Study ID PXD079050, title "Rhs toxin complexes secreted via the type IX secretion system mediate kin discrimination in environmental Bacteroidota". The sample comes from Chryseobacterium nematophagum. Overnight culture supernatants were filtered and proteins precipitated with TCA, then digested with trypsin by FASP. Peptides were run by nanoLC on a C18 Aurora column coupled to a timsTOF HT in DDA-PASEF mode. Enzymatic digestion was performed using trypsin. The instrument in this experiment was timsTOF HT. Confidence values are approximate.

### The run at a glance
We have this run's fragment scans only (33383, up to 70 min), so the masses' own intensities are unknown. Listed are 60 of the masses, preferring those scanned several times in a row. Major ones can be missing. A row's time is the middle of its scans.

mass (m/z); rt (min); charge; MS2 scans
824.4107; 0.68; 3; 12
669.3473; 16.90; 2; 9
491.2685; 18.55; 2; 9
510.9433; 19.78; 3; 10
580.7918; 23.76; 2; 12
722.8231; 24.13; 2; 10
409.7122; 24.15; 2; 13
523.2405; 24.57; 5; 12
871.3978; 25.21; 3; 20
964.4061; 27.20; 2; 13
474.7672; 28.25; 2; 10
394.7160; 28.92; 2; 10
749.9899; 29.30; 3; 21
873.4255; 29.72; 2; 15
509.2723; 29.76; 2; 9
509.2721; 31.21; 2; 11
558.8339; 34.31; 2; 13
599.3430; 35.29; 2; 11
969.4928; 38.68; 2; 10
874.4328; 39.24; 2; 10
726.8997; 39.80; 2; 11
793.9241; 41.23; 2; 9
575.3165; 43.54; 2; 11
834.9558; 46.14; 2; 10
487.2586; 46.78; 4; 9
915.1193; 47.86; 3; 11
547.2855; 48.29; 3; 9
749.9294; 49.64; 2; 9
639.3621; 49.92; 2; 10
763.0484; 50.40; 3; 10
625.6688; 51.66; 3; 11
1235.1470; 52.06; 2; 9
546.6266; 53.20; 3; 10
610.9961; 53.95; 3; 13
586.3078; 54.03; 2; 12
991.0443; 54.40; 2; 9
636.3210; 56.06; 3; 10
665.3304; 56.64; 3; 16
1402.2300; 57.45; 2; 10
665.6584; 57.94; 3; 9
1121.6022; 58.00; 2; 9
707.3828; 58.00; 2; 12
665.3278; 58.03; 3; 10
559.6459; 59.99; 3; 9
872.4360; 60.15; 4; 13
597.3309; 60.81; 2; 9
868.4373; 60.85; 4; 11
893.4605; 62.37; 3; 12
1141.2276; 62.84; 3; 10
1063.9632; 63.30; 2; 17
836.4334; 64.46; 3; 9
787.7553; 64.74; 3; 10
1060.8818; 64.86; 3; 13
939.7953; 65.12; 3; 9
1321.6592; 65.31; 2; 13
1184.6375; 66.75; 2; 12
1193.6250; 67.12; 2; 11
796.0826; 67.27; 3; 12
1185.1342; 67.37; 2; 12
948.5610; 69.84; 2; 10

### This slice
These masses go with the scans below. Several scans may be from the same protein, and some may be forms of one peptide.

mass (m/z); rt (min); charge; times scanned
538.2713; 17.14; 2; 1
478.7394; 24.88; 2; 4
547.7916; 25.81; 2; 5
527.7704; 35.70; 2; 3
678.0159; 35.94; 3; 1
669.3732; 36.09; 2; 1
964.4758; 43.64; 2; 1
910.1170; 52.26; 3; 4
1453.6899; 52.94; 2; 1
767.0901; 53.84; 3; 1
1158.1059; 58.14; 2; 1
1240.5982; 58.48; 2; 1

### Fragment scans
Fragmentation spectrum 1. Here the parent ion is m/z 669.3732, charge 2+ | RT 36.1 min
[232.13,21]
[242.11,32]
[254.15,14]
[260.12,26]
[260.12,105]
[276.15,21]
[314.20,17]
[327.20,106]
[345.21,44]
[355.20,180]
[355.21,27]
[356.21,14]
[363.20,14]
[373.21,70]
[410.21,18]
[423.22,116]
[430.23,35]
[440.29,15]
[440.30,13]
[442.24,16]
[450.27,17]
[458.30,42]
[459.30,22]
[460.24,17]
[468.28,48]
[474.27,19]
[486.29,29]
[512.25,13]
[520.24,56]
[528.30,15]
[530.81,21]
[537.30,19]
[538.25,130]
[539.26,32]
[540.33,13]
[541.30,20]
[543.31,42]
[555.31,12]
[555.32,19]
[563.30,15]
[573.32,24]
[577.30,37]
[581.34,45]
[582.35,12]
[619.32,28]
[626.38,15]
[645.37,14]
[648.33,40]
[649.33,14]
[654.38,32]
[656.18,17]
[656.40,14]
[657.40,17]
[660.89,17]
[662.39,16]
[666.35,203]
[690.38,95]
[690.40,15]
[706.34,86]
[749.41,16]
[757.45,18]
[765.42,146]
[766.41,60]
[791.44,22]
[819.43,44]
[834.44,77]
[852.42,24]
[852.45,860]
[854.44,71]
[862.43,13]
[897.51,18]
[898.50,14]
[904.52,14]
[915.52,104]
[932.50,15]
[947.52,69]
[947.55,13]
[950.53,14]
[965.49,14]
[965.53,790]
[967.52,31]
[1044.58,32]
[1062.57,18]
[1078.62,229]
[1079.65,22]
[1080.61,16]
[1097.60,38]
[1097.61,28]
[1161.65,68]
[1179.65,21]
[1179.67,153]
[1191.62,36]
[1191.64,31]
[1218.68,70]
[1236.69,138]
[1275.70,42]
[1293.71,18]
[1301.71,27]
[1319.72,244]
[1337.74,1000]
Proposed sequence: TGTILSVKDFEK [0.99]
Source protein: tRNA-binding protein (D1632_02575, A0A3M7LEA5)
Assigned peaks: 232.13: a3, 242.11: b3-H2O, 260.12: b3, 276.15: y2, 345.21: a4, 355.20: b4-H2O, 373.21: b4, 423.22: y3, 430.23: int SVKD, 458.30: a5, 468.28: b5-H2O, 474.27: y8-H2O++, 486.29: b5, 520.24: y4-H2O, 530.81: y9-H2O++, 538.25: y4, 555.31: b6-H2O, 573.32: b6, 581.34: y10-H2O++, 648.33: y5-H2O, 649.33: y5-NH3, 654.38: b7-H2O, 666.35: y5, 765.42: y6, 834.44: y7-H2O, 852.45: y7, 897.51: b9-H2O, 898.50: b9-NH3, 915.52: b9, 947.52: y8-H2O, 965.53: y8, 1044.58: b10-H2O, 1062.57: b10, 1078.62: y9, 1161.65: y10-H2O, 1179.67: y10, 1191.62: b11, 1218.68: y11-H2O, 1236.69: y11, 1337.74: p

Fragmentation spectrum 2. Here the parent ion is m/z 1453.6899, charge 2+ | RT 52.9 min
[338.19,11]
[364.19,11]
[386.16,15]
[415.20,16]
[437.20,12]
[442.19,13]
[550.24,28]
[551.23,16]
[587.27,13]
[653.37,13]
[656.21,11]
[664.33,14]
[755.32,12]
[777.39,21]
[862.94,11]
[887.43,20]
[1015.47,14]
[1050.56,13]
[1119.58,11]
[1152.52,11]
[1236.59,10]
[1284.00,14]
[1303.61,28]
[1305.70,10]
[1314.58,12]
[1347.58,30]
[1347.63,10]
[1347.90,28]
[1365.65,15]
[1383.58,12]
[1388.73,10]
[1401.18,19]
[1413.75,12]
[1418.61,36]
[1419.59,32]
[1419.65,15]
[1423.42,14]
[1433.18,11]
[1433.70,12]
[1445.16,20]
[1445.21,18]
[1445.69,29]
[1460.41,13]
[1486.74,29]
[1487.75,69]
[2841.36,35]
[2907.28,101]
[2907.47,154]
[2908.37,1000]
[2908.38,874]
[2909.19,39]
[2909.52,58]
Proposed sequence: none found

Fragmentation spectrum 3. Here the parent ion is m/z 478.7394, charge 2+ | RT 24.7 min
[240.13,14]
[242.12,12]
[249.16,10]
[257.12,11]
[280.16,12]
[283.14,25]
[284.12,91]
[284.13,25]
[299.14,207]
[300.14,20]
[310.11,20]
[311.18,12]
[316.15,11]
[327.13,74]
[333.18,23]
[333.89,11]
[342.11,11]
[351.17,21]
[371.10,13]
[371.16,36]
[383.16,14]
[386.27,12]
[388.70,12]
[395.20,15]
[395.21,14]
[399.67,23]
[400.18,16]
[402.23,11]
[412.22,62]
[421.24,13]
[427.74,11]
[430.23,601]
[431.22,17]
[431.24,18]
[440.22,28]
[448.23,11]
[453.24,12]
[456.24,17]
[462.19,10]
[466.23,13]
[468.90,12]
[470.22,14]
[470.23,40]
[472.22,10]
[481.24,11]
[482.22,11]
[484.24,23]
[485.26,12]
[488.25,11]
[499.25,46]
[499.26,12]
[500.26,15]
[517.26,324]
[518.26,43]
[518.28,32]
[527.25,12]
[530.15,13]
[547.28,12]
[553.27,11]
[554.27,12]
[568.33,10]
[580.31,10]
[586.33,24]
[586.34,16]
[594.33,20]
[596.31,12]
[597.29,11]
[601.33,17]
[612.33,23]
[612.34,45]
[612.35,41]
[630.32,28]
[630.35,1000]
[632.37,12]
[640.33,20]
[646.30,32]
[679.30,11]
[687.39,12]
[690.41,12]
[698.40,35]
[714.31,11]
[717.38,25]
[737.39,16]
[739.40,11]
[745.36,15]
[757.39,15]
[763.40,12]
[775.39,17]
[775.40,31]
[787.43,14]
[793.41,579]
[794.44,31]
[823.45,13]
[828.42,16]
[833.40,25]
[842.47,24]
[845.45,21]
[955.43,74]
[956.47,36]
Proposed sequence: YYLSPGEK [0.99]
Source protein: Porin family protein (D1631_16400, A0A3M7TJD5)
Assigned peaks: 242.12: int SPG, 284.12: int PGE, 299.14: a2, 316.15: y3-NH3, 327.13: b2, 333.18: y3, 412.22: a3, 430.23: y4, 440.22: b3, 470.22: p-NH3++, 499.25: y5-H2O, 517.26: y5, 527.25: b4, 612.33: y6-H2O, 630.35: y6, 775.39: y7-H2O, 793.41: y7, 956.47: p

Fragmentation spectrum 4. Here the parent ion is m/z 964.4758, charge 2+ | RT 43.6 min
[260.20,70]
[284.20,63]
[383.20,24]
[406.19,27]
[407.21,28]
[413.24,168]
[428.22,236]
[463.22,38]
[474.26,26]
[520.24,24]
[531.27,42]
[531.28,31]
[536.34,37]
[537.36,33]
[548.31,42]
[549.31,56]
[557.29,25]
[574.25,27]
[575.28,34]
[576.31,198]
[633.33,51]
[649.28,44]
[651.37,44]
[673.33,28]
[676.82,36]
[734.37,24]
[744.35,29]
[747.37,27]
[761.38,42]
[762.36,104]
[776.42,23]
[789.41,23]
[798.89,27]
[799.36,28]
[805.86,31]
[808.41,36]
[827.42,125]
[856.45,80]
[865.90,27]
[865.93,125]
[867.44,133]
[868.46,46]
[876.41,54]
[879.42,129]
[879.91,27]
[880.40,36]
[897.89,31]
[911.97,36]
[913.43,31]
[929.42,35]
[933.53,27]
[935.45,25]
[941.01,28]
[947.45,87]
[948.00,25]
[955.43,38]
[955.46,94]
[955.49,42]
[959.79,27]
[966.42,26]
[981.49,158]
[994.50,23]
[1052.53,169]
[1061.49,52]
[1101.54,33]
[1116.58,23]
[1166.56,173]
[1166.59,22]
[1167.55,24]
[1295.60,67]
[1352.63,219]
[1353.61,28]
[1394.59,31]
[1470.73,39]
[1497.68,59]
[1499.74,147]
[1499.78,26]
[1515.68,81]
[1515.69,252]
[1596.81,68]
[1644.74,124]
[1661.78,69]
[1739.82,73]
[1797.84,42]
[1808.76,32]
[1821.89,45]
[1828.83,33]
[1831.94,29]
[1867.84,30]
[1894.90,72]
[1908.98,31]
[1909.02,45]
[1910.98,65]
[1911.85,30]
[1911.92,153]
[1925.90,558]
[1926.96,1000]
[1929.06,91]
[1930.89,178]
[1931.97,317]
Proposed sequence: GILEYGENANSEDYIIK [0.99]
Source protein: Uncharacterized protein (D1632_06415, A0A3M7L953)
Assigned peaks: 260.20: y2, 284.20: b3, 406.19: int LEY, 413.24: b4, 463.22: int LEYG, 536.34: y4, 548.31: a5, 575.28: y10-NH3++, 576.31: b5, 633.33: b6, 651.37: y5, 676.82: y12++, 734.37: a7, 744.35: b7-H2O, 762.36: b7, 867.44: y7, 876.41: b8, 879.42: y15++, 947.45: b9, 955.46: p-H2O++, 981.49: y8, 1052.53: y9, 1061.49: b10, 1166.56: y10, 1295.60: y11, 1352.63: y12, 1497.68: y13-H2O, 1515.69: y13, 1644.74: y14, 1739.82: y15-H2O

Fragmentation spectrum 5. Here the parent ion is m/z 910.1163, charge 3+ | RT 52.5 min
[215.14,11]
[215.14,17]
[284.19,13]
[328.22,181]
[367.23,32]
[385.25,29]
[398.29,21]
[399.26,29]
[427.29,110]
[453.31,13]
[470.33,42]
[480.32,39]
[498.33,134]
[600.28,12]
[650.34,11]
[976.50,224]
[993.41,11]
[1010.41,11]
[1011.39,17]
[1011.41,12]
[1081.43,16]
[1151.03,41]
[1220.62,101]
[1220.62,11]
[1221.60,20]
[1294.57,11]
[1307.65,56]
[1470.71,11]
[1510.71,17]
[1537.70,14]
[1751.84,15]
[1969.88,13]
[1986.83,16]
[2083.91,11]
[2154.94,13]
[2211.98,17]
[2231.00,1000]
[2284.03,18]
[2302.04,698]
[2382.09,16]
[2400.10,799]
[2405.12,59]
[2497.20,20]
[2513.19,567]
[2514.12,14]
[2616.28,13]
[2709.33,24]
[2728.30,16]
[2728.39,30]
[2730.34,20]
Proposed sequence: unknown
Part of the spectrum fits: TLIVAPYTTHC(cam)YSPFPTQC(cam)LMVK (3+, m/z 909.78): 215.14: b2, 328.22: b3, 427.29: b4, 498.33: b5, 650.34: y5, 976.50: y8, 1220.62: y10, 1307.65: y11, 1470.71: y12, 1751.84: b15, 2400.10: y20, 2513.19: y21

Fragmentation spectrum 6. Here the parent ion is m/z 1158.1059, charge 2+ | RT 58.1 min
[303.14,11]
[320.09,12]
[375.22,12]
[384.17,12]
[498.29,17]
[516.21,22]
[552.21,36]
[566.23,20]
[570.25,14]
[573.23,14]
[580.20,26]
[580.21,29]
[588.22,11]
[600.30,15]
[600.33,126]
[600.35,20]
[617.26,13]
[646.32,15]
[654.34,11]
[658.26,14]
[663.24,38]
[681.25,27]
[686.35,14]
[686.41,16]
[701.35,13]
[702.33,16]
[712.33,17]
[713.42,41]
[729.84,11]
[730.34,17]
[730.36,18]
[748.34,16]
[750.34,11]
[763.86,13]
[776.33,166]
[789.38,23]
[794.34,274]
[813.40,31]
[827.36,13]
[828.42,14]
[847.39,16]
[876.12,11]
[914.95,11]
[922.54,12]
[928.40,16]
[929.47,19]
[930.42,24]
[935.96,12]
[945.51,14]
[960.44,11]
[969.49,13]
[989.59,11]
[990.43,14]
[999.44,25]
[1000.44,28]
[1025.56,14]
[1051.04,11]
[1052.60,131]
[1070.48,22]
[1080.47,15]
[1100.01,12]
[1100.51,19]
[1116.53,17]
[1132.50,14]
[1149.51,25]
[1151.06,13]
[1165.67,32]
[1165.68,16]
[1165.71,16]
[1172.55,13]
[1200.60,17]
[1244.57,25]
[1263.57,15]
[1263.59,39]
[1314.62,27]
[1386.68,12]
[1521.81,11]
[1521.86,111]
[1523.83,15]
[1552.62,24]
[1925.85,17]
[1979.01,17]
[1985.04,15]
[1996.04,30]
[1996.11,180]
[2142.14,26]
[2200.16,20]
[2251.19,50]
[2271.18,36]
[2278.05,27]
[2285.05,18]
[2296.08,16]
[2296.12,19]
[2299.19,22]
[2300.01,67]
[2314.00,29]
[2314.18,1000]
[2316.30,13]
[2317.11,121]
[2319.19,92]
Proposed sequence: DGM(ox)PYTLPTSALPLELPQVEK [0.99]
Source protein: Leucine--tRNA ligase (leuS, A0A3M7L694)
Assigned peaks: 320.09: b3, 375.22: y3, 516.21: b5-CH4SO, 600.33: y5, 663.24: b6-H2O, 681.25: b6, 713.42: y6, 730.34: b7-CH4SO, 776.33: b7-H2O, 794.34: b7, 1052.60: y9, 1132.50: b11-H2O, 1165.68: y10, 1263.59: b12, 1521.86: y14, 1996.11: y18, 2200.16: y20

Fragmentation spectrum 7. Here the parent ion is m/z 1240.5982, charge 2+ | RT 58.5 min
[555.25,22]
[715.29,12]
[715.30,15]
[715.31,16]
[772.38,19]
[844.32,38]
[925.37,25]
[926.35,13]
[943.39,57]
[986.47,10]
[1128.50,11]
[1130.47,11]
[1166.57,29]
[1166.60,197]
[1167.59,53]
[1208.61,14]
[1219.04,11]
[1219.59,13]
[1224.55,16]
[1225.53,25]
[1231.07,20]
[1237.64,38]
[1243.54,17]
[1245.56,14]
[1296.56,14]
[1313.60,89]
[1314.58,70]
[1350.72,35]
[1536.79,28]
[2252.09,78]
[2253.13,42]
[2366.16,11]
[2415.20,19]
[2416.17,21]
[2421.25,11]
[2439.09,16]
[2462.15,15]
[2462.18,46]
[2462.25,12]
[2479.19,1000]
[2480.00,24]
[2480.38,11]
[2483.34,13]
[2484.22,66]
Proposed sequence: none found
Part of the spectrum fits: NNPTQC(cam)EVWIAPPSLYLMM(ox)AK (2+, m/z 1240.09): 715.29: b6, 772.38: y6, 844.32: b7, 943.39: b8, 1166.60: y10, 1237.64: y11, 1350.72: y12, 1536.79: y13

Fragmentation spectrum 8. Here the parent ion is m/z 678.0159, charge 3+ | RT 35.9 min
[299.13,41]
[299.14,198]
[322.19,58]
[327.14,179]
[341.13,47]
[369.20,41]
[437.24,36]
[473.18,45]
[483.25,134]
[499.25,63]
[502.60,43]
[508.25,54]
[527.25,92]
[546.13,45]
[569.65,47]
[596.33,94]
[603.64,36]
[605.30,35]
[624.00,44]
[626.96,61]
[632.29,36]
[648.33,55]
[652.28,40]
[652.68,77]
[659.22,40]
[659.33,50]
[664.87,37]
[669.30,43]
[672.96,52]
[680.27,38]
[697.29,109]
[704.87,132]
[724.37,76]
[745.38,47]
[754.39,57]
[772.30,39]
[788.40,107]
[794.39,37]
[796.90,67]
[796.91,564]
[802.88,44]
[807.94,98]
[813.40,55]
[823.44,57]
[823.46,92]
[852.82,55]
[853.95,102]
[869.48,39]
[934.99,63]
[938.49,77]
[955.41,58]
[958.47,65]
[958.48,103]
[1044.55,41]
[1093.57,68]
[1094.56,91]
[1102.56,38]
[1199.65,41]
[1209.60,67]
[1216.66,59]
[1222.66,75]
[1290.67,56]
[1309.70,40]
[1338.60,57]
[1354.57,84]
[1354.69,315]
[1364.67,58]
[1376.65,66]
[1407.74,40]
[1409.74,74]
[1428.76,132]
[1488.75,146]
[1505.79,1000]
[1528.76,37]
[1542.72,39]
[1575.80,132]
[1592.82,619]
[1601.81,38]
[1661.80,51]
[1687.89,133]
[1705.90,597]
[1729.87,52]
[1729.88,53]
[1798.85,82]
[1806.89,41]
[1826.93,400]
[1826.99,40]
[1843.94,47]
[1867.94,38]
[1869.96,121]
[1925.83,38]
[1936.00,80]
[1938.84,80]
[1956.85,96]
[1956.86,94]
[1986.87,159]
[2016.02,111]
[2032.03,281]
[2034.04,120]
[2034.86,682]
Against scan 3, this peptide measures about 1075.56 Da heavier. Shared peaks include scan 3's b2 and b4. Moved by the same mass: that scan's y4 to 1505.79 (y14 here), y5 to 1592.82 (y15 here), y6 to 1705.90 (y16 here).
Proposed sequence: YYLSPGEKGVDNLLNHGR [0.99]
Source protein: Porin family protein (D1631_16400, A0A3M7TJD5)
Assigned peaks: 299.14: a2, 327.14: b2, 369.20: y3, 483.25: y4, 499.25: a4, 527.25: b4, 596.33: y5, 605.30: b11++, 704.87: y13++, 788.40: y15-NH3++, 796.91: y15++, 823.46: y7, 934.99: y17++, 938.49: y8, 1094.56: b10, 1209.60: b11, 1222.66: y11, 1488.75: y14-NH3, 1505.79: y14, 1575.80: y15-NH3, 1592.82: y15, 1687.89: y16-H2O, 1705.90: y16, 2032.03: p

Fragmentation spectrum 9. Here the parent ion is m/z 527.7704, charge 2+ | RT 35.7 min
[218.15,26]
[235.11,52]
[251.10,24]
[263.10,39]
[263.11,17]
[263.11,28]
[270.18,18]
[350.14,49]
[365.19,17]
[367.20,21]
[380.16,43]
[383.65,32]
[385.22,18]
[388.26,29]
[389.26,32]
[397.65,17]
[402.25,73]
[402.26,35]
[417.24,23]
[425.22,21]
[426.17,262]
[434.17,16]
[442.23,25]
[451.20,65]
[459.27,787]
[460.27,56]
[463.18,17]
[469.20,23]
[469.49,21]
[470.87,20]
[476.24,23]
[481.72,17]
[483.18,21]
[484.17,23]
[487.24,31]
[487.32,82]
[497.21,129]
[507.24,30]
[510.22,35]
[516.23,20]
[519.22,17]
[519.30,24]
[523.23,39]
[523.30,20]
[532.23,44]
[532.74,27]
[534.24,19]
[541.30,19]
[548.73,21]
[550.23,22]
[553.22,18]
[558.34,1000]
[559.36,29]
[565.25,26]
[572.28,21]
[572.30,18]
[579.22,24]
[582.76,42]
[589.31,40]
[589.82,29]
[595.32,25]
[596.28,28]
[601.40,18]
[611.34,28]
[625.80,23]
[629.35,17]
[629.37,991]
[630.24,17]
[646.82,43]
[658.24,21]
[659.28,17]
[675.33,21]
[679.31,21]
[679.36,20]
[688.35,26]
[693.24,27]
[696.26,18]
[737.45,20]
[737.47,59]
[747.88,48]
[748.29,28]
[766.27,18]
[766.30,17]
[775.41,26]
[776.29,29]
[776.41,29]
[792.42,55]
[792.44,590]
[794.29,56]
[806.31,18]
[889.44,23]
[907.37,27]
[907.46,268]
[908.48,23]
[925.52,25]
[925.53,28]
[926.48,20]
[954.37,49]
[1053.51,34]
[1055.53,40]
Proposed sequence: FDYAVGGLGR [0.99]
Source protein: Porin family protein (D1631_16400, A0A3M7TJD5)
Assigned peaks: 235.11: a2, 263.10: b2, 350.14: int DYA, 385.22: y4-NH3, 402.25: y4, 426.17: b3, 442.23: y5-NH3, 459.27: y5, 497.21: b4, 558.34: y6, 596.28: b5, 629.37: y7, 775.41: y8-NH3, 792.44: y8, 889.44: y9-H2O, 907.46: y9

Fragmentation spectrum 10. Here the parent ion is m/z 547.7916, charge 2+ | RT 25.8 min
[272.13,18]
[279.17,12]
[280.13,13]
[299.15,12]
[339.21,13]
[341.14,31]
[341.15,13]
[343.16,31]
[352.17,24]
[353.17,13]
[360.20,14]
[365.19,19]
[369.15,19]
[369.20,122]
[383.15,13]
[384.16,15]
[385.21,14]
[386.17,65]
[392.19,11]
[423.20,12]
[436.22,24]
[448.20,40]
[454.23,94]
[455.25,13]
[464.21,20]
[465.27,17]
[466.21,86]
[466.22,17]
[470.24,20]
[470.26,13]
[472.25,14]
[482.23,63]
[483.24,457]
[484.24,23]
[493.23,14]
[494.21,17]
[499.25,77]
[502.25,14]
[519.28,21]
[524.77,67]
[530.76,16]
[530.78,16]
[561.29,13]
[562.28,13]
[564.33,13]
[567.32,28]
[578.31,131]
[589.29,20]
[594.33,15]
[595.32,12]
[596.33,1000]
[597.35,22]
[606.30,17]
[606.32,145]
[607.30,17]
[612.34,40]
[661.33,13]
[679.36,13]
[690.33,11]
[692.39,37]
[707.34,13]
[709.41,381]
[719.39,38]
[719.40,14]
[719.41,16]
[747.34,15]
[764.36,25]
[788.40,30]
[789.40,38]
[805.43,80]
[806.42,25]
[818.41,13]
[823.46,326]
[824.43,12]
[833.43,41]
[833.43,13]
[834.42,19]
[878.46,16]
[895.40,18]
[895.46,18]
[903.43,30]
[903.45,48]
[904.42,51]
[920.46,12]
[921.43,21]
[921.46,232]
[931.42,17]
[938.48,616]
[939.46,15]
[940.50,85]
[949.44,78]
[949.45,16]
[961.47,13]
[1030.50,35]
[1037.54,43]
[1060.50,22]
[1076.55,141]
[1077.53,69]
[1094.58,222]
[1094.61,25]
Against scan 8, this peptide measures about 937.46 Da lighter. Recurring here: that scan's y3, y4, y5, y7 and y8.
Proposed sequence: GVDNLLNHGR [0.99]
Source protein: Porin family protein (D1631_16400, A0A3M7TJD5)
Assigned peaks: 272.13: b3, 343.16: int DNL, 352.17: y3-NH3, 369.20: y3, 386.17: b4, 466.21: y4-NH3, 482.23: b5-NH3, 483.24: y4, 499.25: b5, 519.28: y9++, 594.33: b6-H2O, 595.32: b6-NH3, 596.33: y5, 612.34: b6, 692.39: y6-NH3, 709.41: y6, 806.42: y7-NH3, 823.46: y7, 903.43: b9-NH3, 920.46: b9, 921.46: y8-NH3, 938.48: y8, 1037.54: y9

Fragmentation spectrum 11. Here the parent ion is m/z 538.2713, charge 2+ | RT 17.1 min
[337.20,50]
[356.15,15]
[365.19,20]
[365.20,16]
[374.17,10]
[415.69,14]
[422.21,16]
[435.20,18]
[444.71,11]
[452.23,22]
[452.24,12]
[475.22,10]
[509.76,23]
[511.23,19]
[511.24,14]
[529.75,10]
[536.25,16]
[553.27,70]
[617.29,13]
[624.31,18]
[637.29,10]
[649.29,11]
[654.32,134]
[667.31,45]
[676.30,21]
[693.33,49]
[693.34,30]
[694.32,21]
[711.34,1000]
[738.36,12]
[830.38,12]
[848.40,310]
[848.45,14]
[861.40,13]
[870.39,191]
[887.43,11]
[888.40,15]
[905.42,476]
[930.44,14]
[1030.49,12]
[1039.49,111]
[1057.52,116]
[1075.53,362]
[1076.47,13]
Proposed sequence: GIGHGTTNYR [0.99]
Source protein: Leucine--tRNA ligase (leuS, A0A3M7L694)
Assigned peaks: 337.20: a4, 365.20: b4, 374.17: int GTTN, 415.69: y7-H2O++, 422.21: b5, 435.20: y3-NH3, 452.23: y3, 509.76: y9++, 529.75: p-NH3++, 536.25: y4-NH3, 553.27: y4, 624.31: b7, 637.29: y5-NH3, 654.32: y5, 693.33: y6-H2O, 694.32: y6-NH3, 711.34: y6, 738.36: b8, 848.40: y7, 887.43: y8-H2O, 888.40: y8-NH3, 905.42: y8, 1075.53: p

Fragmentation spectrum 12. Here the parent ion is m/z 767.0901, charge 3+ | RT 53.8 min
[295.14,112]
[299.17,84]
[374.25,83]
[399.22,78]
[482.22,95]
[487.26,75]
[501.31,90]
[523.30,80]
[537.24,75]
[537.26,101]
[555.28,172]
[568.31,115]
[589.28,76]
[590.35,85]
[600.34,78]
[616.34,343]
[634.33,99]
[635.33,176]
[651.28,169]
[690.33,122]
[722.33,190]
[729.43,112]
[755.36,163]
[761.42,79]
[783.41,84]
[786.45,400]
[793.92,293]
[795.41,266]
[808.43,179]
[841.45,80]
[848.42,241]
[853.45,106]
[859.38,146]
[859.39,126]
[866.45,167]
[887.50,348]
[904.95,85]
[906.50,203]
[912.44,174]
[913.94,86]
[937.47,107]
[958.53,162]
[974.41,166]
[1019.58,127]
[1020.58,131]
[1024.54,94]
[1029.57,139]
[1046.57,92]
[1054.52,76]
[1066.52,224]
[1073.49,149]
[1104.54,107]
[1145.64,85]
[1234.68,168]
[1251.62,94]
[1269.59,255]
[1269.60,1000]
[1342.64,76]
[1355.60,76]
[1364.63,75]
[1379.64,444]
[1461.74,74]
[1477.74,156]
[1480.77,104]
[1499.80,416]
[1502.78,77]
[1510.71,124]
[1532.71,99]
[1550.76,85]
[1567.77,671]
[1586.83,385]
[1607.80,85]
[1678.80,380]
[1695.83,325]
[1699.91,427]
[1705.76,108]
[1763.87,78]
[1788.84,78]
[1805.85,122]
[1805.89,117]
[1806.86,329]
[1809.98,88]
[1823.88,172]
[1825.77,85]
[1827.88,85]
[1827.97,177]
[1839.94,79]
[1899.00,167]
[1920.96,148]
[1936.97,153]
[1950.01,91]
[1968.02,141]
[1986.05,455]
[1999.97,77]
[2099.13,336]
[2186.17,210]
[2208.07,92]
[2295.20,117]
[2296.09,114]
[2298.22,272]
Proposed sequence: ISLSAQLSPQEVEDLVIKSDK [0.99]
Source protein: Leucine--tRNA ligase (leuS, A0A3M7L694)
Assigned peaks: 590.35: y5, 600.34: b6, 761.42: p-NH3+++, 783.41: b8-NH3, 793.92: y14++, 841.45: y15-H2O++, 1029.57: y9-NH3, 1046.57: y9, 1145.64: y10, 1499.80: y13, 1586.83: y14, 1699.91: y15, 1809.98: y16-H2O, 1827.97: y16, 1899.00: y17, 1968.02: y18-H2O, 1986.05: y18, 2099.13: y19, 2186.17: y20

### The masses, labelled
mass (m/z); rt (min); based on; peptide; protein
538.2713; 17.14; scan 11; GIGHGTTNYR; leuS
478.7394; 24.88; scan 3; YYLSPGEK; Porin family protein (A0A3M7TJD5)
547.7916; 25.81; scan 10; GVDNLLNHGR; Porin family protein (A0A3M7TJD5)
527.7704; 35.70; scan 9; FDYAVGGLGR; Porin family protein (A0A3M7TJD5)
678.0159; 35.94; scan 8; YYLSPGEKGVDNLLNHGR; Porin family protein (A0A3M7TJD5)
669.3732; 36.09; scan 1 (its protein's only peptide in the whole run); TGTILSVKDFEK; tRNA-binding protein (A0A3M7LEA5) (rests on one peptide)
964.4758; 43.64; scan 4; GILEYGENANSEDYIIK; Uncharacterized protein (A0A3M7L953)
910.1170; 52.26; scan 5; no label; -
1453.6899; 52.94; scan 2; no label; -
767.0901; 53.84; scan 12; ISLSAQLSPQEVEDLVIKSDK; leuS
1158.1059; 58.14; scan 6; DGM(ox)PYTLPTSALPLELPQVEK; leuS
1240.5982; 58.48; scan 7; no label; -

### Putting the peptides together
- Scans 3, 8, 9 and 10: 4 peptides of Porin family protein (D1631_16400, A0A3M7TJD5). These scans cover residues 84-111 of its 196 residues.
- Scans 6, 11 and 12: 3 peptides of Leucine--tRNA ligase (leuS, A0A3M7L694). These scans cover residues 461-470, 492-512 and 892-912 of its 937 residues.